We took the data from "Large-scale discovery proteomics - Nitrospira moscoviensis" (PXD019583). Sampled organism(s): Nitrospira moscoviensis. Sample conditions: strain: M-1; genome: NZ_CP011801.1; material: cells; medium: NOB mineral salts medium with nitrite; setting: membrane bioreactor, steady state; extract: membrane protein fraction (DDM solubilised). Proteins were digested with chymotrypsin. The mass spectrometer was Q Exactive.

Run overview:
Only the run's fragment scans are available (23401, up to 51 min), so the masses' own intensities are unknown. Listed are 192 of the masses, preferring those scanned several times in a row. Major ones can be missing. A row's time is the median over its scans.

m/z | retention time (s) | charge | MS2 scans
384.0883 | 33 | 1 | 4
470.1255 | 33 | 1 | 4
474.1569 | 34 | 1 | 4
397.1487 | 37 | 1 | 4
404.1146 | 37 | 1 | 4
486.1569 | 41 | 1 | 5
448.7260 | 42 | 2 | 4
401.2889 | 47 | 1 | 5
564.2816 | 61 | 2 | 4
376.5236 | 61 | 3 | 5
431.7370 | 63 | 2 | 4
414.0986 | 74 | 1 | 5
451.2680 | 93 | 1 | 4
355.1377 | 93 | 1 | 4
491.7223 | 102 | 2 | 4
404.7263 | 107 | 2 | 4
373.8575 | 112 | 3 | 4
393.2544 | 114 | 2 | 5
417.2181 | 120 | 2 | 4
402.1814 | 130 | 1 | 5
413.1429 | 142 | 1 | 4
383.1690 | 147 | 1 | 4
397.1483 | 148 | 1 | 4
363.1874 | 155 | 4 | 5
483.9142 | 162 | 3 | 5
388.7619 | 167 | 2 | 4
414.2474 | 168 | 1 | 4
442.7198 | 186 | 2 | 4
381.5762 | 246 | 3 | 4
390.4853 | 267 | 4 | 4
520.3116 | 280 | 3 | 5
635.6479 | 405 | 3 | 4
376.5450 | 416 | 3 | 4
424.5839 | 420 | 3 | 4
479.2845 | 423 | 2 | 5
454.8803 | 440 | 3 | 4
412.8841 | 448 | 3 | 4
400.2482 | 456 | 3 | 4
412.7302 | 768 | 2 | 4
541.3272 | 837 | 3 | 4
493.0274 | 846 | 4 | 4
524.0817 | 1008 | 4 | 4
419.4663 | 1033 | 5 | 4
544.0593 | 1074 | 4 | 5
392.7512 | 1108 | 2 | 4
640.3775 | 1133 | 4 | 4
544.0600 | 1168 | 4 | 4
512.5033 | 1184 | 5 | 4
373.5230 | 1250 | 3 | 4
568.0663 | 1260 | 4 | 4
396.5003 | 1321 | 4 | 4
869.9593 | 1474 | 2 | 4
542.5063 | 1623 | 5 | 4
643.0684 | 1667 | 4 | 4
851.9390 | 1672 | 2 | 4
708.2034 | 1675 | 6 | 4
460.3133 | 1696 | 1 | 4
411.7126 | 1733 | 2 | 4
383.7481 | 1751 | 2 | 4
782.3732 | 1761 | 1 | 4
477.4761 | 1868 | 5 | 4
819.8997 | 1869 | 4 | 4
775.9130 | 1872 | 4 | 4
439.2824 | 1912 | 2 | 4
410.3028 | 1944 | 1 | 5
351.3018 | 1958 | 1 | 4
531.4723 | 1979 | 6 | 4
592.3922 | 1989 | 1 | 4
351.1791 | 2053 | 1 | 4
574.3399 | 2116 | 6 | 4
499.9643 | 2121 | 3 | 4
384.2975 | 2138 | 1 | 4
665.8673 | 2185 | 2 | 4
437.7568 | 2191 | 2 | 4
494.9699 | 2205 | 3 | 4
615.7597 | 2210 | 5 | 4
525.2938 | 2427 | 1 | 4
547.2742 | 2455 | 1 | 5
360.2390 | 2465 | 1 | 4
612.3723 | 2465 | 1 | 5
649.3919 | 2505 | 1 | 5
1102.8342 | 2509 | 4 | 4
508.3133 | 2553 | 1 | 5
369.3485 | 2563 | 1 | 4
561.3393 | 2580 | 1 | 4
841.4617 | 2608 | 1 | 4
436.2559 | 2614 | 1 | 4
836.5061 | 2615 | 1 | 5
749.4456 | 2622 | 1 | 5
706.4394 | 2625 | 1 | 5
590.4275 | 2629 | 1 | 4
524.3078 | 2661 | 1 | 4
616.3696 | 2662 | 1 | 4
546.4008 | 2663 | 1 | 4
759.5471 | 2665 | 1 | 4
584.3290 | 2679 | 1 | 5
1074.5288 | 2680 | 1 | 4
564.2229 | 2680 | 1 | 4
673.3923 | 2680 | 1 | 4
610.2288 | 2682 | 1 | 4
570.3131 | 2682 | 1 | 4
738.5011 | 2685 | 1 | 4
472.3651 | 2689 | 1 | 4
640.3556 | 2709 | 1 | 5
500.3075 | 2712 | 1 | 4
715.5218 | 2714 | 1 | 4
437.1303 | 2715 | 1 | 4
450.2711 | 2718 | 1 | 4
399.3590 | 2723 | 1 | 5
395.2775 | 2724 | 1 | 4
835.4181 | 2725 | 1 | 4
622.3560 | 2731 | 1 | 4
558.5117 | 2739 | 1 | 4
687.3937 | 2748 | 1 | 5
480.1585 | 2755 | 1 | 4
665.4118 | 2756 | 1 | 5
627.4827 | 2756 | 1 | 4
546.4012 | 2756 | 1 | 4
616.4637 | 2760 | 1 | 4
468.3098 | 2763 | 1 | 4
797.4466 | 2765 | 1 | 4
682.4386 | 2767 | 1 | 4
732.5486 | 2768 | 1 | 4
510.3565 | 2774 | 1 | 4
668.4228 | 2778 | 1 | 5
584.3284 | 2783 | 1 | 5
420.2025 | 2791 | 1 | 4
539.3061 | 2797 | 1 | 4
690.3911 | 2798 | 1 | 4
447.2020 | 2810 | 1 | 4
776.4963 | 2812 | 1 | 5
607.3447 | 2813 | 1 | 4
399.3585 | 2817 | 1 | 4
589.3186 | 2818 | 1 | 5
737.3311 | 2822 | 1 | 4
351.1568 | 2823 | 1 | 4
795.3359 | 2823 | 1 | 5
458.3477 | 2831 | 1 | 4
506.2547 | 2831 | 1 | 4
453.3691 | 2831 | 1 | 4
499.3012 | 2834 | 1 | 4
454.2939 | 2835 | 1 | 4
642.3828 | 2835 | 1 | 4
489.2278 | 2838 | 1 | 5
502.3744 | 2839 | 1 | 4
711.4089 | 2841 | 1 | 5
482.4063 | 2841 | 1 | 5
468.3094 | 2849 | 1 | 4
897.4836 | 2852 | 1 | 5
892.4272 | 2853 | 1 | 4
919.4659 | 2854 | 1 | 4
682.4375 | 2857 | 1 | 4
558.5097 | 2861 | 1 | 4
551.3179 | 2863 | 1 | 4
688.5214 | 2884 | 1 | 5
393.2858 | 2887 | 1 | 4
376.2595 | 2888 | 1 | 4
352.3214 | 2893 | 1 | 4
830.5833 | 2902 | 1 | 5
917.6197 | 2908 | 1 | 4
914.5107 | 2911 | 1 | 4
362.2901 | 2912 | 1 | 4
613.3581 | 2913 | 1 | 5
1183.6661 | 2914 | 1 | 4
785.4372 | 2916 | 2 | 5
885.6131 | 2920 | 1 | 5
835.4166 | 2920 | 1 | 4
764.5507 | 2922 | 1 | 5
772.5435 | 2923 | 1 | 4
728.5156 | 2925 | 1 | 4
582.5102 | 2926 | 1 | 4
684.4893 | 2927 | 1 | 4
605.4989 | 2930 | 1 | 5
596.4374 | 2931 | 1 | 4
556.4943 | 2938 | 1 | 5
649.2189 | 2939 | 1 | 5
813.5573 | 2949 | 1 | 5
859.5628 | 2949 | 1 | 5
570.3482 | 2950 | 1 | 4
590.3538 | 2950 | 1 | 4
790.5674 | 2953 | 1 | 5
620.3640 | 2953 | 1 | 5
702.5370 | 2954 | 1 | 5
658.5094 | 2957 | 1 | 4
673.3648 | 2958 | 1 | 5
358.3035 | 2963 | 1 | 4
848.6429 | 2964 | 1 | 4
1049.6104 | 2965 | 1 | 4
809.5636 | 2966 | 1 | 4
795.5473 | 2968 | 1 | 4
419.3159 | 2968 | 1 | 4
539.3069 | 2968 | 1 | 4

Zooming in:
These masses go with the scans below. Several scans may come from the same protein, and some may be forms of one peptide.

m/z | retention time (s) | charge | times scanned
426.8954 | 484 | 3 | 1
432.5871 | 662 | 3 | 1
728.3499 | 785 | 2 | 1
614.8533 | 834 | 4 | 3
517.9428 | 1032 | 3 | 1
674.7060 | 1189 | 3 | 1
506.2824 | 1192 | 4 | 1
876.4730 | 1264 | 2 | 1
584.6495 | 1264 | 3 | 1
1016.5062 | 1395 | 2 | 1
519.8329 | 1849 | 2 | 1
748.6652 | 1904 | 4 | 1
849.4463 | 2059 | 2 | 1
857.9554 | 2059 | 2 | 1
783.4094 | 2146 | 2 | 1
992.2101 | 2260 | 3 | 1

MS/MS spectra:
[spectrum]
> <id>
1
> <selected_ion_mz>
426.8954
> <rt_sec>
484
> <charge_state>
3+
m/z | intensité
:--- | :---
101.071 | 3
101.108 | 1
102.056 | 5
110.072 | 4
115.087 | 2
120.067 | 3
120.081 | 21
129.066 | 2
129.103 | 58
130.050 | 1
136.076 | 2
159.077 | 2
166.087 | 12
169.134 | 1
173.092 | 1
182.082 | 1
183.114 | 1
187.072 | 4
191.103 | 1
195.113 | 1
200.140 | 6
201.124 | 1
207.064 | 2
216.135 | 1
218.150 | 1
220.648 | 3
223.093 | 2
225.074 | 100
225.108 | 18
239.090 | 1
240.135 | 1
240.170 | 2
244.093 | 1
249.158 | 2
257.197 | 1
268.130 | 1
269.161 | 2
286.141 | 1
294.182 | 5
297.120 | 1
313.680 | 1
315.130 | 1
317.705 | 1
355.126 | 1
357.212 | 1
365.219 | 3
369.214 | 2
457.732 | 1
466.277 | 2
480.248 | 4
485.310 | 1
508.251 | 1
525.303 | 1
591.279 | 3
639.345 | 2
Match: KKEVGEQDAKF (99%)
Peak labels:
- 101.071: immonium Q
- 101.108: a1
- 102.056: immonium E
- 120.081: immonium F
- 129.103: b2^2
- 166.087: y1
- 183.114: y3^2
- 240.170: b2-NH3
- 257.197: b2
- 268.130: int. EVG-H2O
- 286.141: int. EVG
- 294.182: y2
- 297.120: int. GEQ-H2O
- 315.130: int. GEQ
- 357.212: int. KEV
- 365.219: y3
- 369.214: b3-NH3
- 457.732: b8^2
- 480.248: y4
- 485.310: b4
- 525.303: b5-NH3
- 591.279: y5-NH3

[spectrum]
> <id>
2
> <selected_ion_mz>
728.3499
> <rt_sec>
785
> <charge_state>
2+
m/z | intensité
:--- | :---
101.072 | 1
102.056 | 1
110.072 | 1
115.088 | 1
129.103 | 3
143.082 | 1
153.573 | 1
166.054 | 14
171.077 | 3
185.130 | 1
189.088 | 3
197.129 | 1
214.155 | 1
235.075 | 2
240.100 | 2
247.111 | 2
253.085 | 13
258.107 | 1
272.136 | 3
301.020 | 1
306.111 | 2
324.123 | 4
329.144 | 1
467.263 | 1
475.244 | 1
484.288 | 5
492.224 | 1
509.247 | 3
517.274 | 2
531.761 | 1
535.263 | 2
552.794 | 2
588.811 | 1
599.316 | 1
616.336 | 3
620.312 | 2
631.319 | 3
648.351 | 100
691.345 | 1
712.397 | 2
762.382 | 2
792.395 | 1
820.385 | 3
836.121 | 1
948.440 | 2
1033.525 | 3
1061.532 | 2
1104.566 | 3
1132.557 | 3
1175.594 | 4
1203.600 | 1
Match: RDYGKAEQLAASM(ox) (99%)
Peak labels:
- 101.072: immonium Q
- 102.056: immonium E
- 166.054: y1
- 189.088: y2-CH4SO
- 235.075: y2-H2O
- 253.085: y2
- 272.136: b2
- 306.111: y3-H2O
- 324.123: y3
- 329.144: int. AEQ
- 492.224: b4
- 620.312: b5
- 691.345: b6
- 792.395: a7
- 820.385: b7
- 948.440: b8
- 1061.532: b9
- 1132.557: b10
- 1203.600: b11

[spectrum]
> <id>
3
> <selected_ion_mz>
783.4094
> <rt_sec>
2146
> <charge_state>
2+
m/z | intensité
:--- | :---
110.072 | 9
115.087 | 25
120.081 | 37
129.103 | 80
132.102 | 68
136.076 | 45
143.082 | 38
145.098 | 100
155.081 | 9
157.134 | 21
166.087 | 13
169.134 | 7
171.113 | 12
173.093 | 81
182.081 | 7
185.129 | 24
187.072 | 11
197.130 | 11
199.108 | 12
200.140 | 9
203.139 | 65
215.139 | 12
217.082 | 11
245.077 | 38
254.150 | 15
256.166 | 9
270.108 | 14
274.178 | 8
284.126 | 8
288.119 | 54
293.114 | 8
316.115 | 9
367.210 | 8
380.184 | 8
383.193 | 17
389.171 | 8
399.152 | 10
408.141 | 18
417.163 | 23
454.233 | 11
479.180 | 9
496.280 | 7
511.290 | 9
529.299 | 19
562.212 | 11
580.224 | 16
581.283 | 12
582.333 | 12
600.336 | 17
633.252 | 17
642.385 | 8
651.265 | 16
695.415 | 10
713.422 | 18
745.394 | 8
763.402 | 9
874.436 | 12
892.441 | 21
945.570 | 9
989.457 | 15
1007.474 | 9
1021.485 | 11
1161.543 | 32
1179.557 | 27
Match: TADEYAKLEGTLAAL (99%)
Peak labels:
- 115.087: int. AA-CO
- 132.102: y1
- 136.076: immonium Y
- 143.082: int. AA
- 145.098: a2
- 155.081: b2-H2O
- 173.093: b2
- 185.129: y2-H2O
- 187.072: int. AD
- 197.130: int. TL-H2O
- 200.140: int. AK
- 203.139: y2
- 215.139: int. TL
- 217.082: int. DE-CO
- 245.077: int. DE
- 256.166: y3-H2O
- 270.108: b3-H2O
- 274.178: y3
- 288.119: b3
- 293.114: int. EY
- 316.115: int. ADE
- 399.152: b4-H2O
- 408.141: int. DEY
- 417.163: b4
- 479.180: int. ADEY
- 562.212: b5-H2O
- 580.224: b5
- 633.252: b6-H2O
- 651.265: b6
- 874.436: b8-H2O
- 892.441: b8
- 1021.485: b9
- 1161.543: b11-H2O
- 1179.557: b11

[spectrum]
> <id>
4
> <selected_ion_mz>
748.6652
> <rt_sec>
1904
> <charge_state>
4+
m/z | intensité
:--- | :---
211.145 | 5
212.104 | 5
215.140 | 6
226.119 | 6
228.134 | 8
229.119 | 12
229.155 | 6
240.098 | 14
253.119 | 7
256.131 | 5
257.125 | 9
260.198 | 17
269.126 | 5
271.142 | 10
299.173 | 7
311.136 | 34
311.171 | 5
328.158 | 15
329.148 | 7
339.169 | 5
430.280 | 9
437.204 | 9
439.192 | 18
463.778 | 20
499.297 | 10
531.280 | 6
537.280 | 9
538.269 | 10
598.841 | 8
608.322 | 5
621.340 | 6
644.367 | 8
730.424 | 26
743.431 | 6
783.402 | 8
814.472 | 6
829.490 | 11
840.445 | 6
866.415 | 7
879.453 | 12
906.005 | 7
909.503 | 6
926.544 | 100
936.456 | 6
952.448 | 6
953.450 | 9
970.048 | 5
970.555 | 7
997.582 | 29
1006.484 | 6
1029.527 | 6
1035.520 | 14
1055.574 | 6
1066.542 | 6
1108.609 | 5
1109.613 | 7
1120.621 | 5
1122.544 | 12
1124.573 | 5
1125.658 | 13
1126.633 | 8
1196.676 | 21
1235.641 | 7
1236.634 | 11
Match: QAQQVAQEAVKSTVDLVAQAPVGKDRAAL (90%)
Peak labels:
- 228.134: int. QV
- 229.119: int. DL
- 257.125: int. QQ
- 271.142: int. AQA
- 299.173: int. QVA
- 311.136: b3-NH3
- 328.158: b3
- 329.148: int. AQE
- 430.280: y4
- 439.192: b4-NH3
- 463.778: y9^2
- 499.297: y10^2
- 537.280: b5-H2O
- 538.269: b5-NH3
- 598.841: y12^2
- 608.322: b6-H2O
- 730.424: y7
- 783.402: b15-H2O^2
- 829.490: y8
- 840.445: b16-NH3^2
- 866.415: b8-NH3
- 906.005: y18^2
- 909.503: y9-NH3
- 926.544: y9
- 936.456: b9-H2O
- 970.048: y19^2
- 970.555: y19^2 13C
- 997.582: y10
- 1035.520: b10-H2O
- 1108.609: y11-NH3
- 1109.613: y11-NH3 13C
- 1125.658: y11
- 1196.676: y12

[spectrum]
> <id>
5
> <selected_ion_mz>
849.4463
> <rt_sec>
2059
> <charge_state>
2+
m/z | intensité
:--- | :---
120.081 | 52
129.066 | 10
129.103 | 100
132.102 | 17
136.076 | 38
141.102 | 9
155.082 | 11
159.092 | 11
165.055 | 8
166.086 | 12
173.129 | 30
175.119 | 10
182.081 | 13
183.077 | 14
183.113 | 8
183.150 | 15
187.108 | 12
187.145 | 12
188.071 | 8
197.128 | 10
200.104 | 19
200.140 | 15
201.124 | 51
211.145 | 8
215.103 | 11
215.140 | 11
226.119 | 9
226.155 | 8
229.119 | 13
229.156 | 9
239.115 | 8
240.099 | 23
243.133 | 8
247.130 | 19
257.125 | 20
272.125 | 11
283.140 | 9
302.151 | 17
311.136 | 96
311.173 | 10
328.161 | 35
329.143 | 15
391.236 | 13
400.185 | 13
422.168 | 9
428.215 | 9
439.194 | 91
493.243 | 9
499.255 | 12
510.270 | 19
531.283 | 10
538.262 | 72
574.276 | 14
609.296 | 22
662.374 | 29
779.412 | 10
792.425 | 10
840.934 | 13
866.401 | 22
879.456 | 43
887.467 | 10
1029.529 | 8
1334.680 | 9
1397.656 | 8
Match: (pyro)-QAQQVAQEAVKSTVDL (90%)
Peak labels:
- 132.102: y1
- 155.082: a2
- 183.077: b2
- 229.119: y2-H2O
- 247.130: y2
- 283.140: a3
- 311.136: b3
- 328.161: int. AQQ
- 400.185: int. AQEA
- 422.168: b4-NH3
- 428.215: int. VAQE
- 439.194: b4
- 510.270: a5
- 538.262: b5
- 609.296: b6
- 662.374: y6
- 840.934: precursor-NH3^2
- 866.401: b8
- 1334.680: b13-H2O

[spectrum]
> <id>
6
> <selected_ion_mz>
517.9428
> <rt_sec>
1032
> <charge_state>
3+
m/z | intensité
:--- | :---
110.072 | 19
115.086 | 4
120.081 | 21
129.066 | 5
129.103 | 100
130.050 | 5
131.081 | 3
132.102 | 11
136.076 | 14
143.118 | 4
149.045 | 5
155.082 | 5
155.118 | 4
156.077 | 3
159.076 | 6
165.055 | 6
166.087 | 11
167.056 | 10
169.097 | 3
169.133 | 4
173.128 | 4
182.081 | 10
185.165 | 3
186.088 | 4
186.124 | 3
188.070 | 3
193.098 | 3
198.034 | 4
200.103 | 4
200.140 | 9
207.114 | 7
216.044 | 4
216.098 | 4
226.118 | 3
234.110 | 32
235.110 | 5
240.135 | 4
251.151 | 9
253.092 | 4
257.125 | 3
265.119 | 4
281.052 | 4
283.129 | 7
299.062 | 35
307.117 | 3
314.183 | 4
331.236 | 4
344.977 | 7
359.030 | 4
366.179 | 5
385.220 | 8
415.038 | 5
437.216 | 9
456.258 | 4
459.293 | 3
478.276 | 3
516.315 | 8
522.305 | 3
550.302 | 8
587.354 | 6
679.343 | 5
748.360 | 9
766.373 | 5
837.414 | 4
Match: LHDALESAQAGGAKAL (99%)
Peak labels:
- 110.072: immonium H
- 132.102: y1
- 186.088: int. AGG
- 251.151: b2
- 257.125: int. QAG
- 314.183: int. GGAK
- 331.236: y3
- 366.179: b3
- 385.220: y9-NH3^2
- 437.216: b4
- 459.293: y5
- 516.315: y6
- 522.305: a5
- 550.302: b5
- 587.354: y7
- 679.343: b6
- 748.360: b7-H2O
- 766.373: b7
- 837.414: b8

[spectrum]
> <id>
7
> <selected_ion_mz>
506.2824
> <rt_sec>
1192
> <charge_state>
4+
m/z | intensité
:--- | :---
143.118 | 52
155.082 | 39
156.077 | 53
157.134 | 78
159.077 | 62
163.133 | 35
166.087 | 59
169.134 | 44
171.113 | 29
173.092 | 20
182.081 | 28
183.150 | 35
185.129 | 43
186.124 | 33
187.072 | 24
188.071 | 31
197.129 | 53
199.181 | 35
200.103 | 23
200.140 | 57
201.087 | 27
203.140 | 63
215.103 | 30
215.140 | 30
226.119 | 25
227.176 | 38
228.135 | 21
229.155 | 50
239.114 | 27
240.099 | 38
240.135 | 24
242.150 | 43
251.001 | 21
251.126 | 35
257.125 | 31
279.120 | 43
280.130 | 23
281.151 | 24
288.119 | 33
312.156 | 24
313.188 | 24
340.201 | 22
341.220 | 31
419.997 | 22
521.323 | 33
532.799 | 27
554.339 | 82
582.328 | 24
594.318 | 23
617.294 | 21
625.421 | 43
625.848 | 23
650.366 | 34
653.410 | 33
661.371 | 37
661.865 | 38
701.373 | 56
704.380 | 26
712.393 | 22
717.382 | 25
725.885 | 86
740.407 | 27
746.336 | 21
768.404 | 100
Match: AKAIHEKSQAVSAEIQQAL (99%)
Peak labels:
- 185.129: y2-H2O
- 200.140: b2
- 203.140: y2
- 313.188: y3-H2O
- 521.323: b5
- 532.799: b10^2
- 582.328: b11^2
- 625.848: b12^2
- 650.366: b6
- 661.371: b13^2
- 701.373: y6
- 717.382: b14-NH3^2
- 725.885: b14^2

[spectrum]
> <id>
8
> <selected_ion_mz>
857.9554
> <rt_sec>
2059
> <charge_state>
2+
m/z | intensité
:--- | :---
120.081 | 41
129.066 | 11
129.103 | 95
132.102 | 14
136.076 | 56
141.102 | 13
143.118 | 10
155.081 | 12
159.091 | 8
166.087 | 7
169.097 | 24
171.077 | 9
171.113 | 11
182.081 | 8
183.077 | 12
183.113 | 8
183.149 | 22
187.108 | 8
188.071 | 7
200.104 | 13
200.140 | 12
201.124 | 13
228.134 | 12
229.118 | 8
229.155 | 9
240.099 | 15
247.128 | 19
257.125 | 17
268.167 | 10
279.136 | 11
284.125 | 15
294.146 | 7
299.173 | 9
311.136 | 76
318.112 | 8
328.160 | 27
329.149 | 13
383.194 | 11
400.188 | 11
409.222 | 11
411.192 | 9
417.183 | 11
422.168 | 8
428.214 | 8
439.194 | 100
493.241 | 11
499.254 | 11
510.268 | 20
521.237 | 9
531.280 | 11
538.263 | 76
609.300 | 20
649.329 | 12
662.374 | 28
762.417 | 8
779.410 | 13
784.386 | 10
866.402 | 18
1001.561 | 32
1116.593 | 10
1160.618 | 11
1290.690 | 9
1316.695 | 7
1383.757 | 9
Relative to scan 5, this peptide measures about 17.02 Da heavier. Recurring here: that scan's y1, y2 and y6. Shifted by that mass: that scan's b3 to 328.160.
Match: QAQQVAQEAVKSTVDL (90%)
Peak labels:
- 132.102: y1
- 183.077: b2-NH3
- 200.104: b2
- 229.118: y2-H2O
- 247.128: y2
- 299.173: int. QVA
- 311.136: b3-NH3
- 328.160: b3
- 428.214: int. VAQE
- 439.194: b4-NH3
- 538.263: b5-NH3
- 609.300: b6-NH3
- 662.374: y6
- 866.402: b8-NH3
- 1160.618: y11

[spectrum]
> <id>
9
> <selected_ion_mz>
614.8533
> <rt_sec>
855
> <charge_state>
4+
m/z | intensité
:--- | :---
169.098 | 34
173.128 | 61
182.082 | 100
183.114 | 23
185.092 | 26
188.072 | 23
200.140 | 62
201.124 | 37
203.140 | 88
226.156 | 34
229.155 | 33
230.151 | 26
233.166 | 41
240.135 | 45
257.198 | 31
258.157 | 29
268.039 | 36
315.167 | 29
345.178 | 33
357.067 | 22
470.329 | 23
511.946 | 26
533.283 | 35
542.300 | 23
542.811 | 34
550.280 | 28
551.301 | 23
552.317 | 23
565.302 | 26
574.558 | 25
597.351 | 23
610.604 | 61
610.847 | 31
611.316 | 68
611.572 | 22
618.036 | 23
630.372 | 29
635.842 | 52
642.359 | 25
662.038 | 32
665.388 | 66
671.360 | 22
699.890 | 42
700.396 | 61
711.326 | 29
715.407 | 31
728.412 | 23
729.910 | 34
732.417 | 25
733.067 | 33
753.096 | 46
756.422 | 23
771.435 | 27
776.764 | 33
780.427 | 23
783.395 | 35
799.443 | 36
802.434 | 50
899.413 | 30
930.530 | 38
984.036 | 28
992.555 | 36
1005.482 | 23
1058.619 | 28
Match: KADAERVKTEAAKKKEEAKAAAL (99%)
Peak labels:
- 183.114: b2-NH3
- 185.092: b4-NH3^2
- 200.140: b2
- 203.140: y2
- 315.167: b3
- 552.317: b15^3
- 610.604: precursor-NH3^4
- 635.842: b12^2
- 662.038: b18^3
- 671.360: b6
- 699.890: b13^2
- 700.396: b13^2 13C
- 728.412: b20^3
- 753.096: y21^3
- 771.435: y15-NH3^2
- 776.764: y22^3
- 802.434: y8
- 930.530: y9
- 984.036: b18-NH3^2
- 992.555: b18^2
- 1058.619: y10

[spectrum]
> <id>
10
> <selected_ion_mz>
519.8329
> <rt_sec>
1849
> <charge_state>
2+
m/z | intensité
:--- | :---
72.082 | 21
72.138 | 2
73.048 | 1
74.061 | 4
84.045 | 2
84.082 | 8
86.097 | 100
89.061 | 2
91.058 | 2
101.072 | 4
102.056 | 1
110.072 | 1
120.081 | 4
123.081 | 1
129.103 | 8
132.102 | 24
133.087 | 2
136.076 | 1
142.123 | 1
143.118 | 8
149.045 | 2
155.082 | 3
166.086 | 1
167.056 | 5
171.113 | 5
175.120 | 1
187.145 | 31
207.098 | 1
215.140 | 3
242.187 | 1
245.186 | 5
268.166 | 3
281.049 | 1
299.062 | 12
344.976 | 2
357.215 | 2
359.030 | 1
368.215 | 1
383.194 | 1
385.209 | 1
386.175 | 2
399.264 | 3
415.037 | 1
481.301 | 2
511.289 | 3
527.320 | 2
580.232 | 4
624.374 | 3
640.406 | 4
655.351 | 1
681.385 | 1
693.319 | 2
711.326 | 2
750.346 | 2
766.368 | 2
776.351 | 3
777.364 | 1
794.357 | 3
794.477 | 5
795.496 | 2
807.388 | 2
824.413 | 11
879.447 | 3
Match: VAIKDLPGLL (99%)
Peak labels:
- 72.082: immonium V
- 84.082: immonium K-NH3
- 86.097: immonium L/I
- 132.102: y1
- 143.118: a2
- 155.082: int. PG
- 171.113: b2
- 242.187: int. IK
- 245.186: y2
- 268.166: int. LPG
- 357.215: int. IKD
- 383.194: int. DLPG
- 399.264: y4
- 527.320: b5
- 640.406: b6
- 794.477: b8

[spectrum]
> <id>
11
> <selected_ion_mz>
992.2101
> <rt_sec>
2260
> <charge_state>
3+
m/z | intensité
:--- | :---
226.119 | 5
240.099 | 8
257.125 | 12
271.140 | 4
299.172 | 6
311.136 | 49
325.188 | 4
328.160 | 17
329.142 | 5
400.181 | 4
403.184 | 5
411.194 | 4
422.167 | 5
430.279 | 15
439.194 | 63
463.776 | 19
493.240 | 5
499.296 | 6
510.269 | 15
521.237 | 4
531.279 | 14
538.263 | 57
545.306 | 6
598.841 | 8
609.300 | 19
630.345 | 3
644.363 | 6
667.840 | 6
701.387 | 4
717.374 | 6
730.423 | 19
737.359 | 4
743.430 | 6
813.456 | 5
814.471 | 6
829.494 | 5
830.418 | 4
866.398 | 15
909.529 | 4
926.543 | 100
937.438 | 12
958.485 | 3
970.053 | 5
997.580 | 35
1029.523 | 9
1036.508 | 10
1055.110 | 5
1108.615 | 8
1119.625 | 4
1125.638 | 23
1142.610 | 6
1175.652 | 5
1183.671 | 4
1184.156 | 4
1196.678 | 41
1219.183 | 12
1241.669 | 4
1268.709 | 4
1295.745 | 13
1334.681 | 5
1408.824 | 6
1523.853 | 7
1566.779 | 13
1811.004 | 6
Relative to scan 4, the neutral mass is about 17.02 Da lighter. Recurring here: that scan's y9, y9^2, y10, y10^2, y11, y12, y12^2 and y19^2. Moved by the same mass: scan 4's b3 to 311.136.
Match: (pyro)-QAQQVAQEAVKSTVDLVAQAPVGKDRAAL (99%)
Peak labels:
- 257.125: int. QQ
- 271.140: int. AQA
- 299.172: int. QVA
- 311.136: b3
- 325.188: int. APVG
- 328.160: int. AQQ
- 400.181: int. AQEA
- 403.184: int. STVD
- 422.167: b4-NH3
- 430.279: y4
- 439.194: b4
- 463.776: y9^2
- 499.296: y10^2
- 510.269: a5
- 521.237: b5-NH3
- 538.263: b5
- 545.306: y5
- 598.841: y12^2
- 609.300: b6
- 667.840: b13-H2O^2
- 717.374: b14-H2O^2
- 730.423: y7
- 737.359: b7
- 829.494: y8
- 866.398: b8
- 926.543: y9
- 937.438: b9
- 970.053: y19^2
- 997.580: y10
- 1036.508: b10
- 1055.110: y21^2
- 1108.615: y11-NH3
- 1119.625: y22^2
- 1125.638: y11
- 1142.610: b23-H2O^2
- 1196.678: y12
- 1219.183: y24^2
- 1268.709: y25^2
- 1295.745: y13
- 1334.681: b13-H2O
- 1408.824: y14
- 1523.853: y15
- 1566.779: b15
- 1811.004: y18

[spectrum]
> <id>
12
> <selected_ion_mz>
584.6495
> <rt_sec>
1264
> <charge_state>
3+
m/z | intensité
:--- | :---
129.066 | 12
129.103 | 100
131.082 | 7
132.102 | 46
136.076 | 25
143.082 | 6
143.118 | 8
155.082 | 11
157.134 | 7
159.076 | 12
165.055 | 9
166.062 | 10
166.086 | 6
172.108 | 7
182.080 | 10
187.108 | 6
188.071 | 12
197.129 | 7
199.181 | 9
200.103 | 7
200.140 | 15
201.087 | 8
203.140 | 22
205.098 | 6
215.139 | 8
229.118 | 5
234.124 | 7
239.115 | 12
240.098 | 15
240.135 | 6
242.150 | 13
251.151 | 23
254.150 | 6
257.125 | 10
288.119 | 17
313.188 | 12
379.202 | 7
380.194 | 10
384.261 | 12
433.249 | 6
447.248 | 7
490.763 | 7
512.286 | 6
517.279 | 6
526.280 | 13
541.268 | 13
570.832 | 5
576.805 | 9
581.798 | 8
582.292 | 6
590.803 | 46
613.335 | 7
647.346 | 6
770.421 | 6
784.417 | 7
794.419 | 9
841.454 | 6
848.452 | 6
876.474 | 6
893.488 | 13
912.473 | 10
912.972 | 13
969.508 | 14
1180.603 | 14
Against scan 7, the neutral mass is about 270.17 Da lighter. The peaks in common include scan 7's y2. Shifted by that mass, divided by the ion's charge: that scan's b5 to 251.151 (b2 here), b6 to 380.194 (b3 here), b11^2 to 447.248 (b8^2 here), b12^2 to 490.763 (b9^2 here), b13^2 to 526.280 (b10^2 here).
Match: IHEKSQAVSAEIQQAL (99%)
Peak labels:
- 132.102: y1
- 203.140: y2
- 251.151: b2
- 288.119: int. SAE
- 313.188: y3-H2O
- 380.194: b3
- 447.248: b8^2
- 490.763: b9^2
- 517.279: b10-H2O^2
- 526.280: b10^2
- 581.798: b11-H2O^2
- 582.292: b11-NH3^2
- 590.803: b11^2
- 647.346: b12^2
- 794.419: b7
- 876.474: precursor^2
- 893.488: b8
- 1180.603: b11

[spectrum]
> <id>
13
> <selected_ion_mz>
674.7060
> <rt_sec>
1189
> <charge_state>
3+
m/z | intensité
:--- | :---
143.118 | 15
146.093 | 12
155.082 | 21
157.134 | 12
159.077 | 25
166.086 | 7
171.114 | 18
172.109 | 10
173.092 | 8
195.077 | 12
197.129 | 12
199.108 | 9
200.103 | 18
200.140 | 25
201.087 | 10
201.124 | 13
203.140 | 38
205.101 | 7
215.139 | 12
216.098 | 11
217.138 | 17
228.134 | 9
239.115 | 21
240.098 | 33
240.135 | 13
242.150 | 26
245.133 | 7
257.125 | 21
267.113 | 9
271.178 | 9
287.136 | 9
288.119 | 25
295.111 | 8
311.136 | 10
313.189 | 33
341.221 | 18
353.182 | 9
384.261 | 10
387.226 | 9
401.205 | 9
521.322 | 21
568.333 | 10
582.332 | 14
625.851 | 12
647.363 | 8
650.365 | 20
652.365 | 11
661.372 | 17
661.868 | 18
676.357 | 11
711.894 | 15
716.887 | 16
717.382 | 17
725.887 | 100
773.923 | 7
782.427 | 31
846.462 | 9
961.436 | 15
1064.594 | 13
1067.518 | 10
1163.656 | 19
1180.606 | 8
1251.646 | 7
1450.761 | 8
Same neutral mass as scan 7, in a different charge state and at about the same time. The peaks in common include that scan's b2, b5, b6, b11^2, b12^2, b13^2, b14^2 and y2.
Match: AKAIHEKSQAVSAEIQQAL (99%)
Peak labels:
- 200.140: b2
- 203.140: y2
- 271.178: b3
- 287.136: int. SQA
- 288.119: int. SAE
- 313.189: y3-H2O
- 384.261: b4
- 401.205: int. SAEI
- 521.322: b5
- 582.332: b11^2
- 625.851: b12^2
- 650.365: b6
- 652.365: b13-H2O^2
- 661.372: b13^2
- 661.868: b13^2 13C
- 716.887: b14-H2O^2
- 717.382: b14-NH3^2
- 725.887: b14^2
- 773.923: b15-NH3^2
- 782.427: b15^2
- 846.462: b16^2
- 1064.594: b10
- 1163.656: b11
- 1450.761: b14

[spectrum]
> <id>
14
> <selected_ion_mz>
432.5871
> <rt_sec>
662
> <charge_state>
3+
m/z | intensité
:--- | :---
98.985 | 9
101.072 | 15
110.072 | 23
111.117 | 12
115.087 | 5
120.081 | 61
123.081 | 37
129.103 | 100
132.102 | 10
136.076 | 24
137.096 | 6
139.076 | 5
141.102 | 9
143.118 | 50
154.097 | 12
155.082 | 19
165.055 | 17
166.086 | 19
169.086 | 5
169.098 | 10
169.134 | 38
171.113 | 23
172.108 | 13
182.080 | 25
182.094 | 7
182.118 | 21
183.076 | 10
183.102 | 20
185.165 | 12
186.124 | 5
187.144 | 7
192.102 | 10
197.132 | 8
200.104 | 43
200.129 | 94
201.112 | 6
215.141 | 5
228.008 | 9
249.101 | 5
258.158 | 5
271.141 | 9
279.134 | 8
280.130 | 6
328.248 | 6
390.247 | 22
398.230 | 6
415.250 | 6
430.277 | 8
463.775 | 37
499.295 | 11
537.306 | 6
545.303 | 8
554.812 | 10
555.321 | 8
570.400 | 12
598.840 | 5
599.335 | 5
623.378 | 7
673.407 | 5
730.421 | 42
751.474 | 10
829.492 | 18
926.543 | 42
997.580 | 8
Compared with scan 4, the neutral mass is about 1695.89 Da lighter. Shared peaks include scan 4's y4, y7, y8, y9, y9^2, y10, y10^2 and y12^2.
Match: VAQAPVGKDRAAL (99%)
Peak labels:
- 101.072: immonium Q
- 132.102: y1
- 143.118: a2
- 171.113: b2
- 271.141: int. AQA
- 415.250: y8^2
- 430.277: y4
- 463.775: y9^2
- 499.295: y10^2
- 545.303: y5
- 554.812: y11-NH3^2
- 598.840: y12^2
- 673.407: y6
- 730.421: y7
- 829.492: y8
- 926.543: y9
- 997.580: y10

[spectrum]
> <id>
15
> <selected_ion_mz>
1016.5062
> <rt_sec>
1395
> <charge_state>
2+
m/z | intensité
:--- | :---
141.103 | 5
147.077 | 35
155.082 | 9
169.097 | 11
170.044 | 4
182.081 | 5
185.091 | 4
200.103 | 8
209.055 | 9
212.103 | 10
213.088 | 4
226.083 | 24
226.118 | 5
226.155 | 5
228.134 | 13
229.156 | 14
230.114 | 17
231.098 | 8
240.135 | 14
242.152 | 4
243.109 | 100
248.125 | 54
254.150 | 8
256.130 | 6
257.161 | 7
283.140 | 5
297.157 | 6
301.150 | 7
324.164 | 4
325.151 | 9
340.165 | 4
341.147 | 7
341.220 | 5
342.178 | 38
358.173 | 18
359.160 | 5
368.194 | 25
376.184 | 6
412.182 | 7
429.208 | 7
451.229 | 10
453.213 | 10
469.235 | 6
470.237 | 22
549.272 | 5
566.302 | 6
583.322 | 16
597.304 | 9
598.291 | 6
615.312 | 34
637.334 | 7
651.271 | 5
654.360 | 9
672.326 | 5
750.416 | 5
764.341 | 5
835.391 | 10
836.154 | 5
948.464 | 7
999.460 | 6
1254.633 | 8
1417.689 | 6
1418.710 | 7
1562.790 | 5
Match: NQVQIAIDKEDYPAAQTQ (99%)
Peak labels:
- 141.103: int. PA-CO
- 147.077: y1
- 169.097: int. PA
- 200.103: int. AQ
- 226.083: b2-NH3
- 228.134: int. QV
- 230.114: y2-H2O
- 231.098: y2-NH3
- 240.135: int. PAA
- 242.152: int. QI
- 243.109: b2
- 248.125: y2
- 283.140: int. AQT-H2O
- 301.150: int. AQT
- 324.164: b3-H2O
- 325.151: b3-NH3
- 341.220: int. VQI
- 342.178: b3
- 358.173: y3-H2O
- 359.160: y3-NH3
- 368.194: int. PAAQ
- 376.184: y3
- 429.208: y4-H2O
- 453.213: b4-NH3
- 470.237: b4
- 583.322: b5
- 597.304: y6-H2O
- 615.312: y6
- 637.334: b6-NH3
- 654.360: b6
- 750.416: b7-NH3
- 1254.633: b11
- 1417.689: b12

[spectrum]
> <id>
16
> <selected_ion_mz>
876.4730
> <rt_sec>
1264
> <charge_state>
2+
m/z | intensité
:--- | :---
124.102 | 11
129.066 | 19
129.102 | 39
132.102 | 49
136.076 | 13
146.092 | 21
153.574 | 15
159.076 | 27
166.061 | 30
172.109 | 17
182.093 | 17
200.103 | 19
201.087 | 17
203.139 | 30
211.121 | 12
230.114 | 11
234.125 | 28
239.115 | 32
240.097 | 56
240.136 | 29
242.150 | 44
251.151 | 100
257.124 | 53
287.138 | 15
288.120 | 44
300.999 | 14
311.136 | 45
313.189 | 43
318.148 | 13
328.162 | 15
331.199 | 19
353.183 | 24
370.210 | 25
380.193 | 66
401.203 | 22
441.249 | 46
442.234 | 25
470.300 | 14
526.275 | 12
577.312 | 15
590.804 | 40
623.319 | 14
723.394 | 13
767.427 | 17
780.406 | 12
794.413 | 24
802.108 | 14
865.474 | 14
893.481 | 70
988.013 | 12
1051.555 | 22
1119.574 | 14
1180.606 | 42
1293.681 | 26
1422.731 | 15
Same neutral mass as scan 12, in a different charge state and at about the same time. The peaks in common include scan 12's b3, b7, b8, b10^2, b11, b11^2, y1 and y2.
Match: IHEKSQAVSAEIQQAL (99%)
Peak labels:
- 132.102: y1
- 203.139: y2
- 251.151: b2
- 287.138: int. SQA
- 288.120: int. SAE
- 313.189: y3-H2O
- 328.162: int. QQA
- 331.199: y3
- 370.210: int. IQQ
- 380.193: b3
- 401.203: int. SAEI
- 441.249: y4-H2O
- 442.234: y4-NH3
- 526.275: b10^2
- 577.312: b5-H2O
- 590.804: b11^2
- 794.413: b7
- 893.481: b8
- 1051.555: b10
- 1180.606: b11
- 1293.681: b12

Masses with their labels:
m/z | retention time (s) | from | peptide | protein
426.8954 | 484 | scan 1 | KKEVGEQDAKF | DUF4398 domain-containing protein (A0A0K2G6Y9)
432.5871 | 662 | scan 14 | VAQAPVGKDRAAL | DUF4398 domain-containing protein (A0A0K2G6Y9)
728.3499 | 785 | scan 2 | RDYGKAEQLAASM(ox) | DUF4398 domain-containing protein (A0A0K2G6Y9)
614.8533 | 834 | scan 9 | KADAERVKTEAAKKKEEAKAAAL | DUF4398 domain-containing protein (A0A0K2G6Y9)
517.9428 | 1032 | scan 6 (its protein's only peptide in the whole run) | LHDALESAQAGGAKAL | Membrane-bound serine protease (A0A0K2G882) (rests on one peptide)
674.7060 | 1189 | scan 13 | AKAIHEKSQAVSAEIQQAL | DUF4398 domain-containing protein (A0A0K2G6Y9)
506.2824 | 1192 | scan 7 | AKAIHEKSQAVSAEIQQAL | DUF4398 domain-containing protein (A0A0K2G6Y9)
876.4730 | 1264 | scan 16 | IHEKSQAVSAEIQQAL | DUF4398 domain-containing protein (A0A0K2G6Y9)
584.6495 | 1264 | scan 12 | IHEKSQAVSAEIQQAL | DUF4398 domain-containing protein (A0A0K2G6Y9)
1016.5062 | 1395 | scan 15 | NQVQIAIDKEDYPAAQTQ | DUF4398 domain-containing protein (A0A0K2G6Y9)
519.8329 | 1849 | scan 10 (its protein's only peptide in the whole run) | VAIKDLPGLL | pdxA (rests on one peptide)
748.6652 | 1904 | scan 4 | QAQQVAQEAVKSTVDLVAQAPVGKDRAAL | DUF4398 domain-containing protein (A0A0K2G6Y9)
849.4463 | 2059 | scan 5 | (pyro)-QAQQVAQEAVKSTVDL | DUF4398 domain-containing protein (A0A0K2G6Y9)
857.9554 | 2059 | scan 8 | QAQQVAQEAVKSTVDL | DUF4398 domain-containing protein (A0A0K2G6Y9)
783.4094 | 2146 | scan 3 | TADEYAKLEGTLAAL | DUF4398 domain-containing protein (A0A0K2G6Y9)
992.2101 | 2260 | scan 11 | (pyro)-QAQQVAQEAVKSTVDLVAQAPVGKDRAAL | DUF4398 domain-containing protein (A0A0K2G6Y9)

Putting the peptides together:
- Scans 1, 2, 3, 4, 5, 7, 8, 9, 11, 12, 13, 14, 15 and 16: 10 peptides of DUF4398 domain-containing protein (NITMOv2_0279, A0A0K2G6Y9). These scans cover residues 48-73, 77-141 and 156-192 of its 206 residues.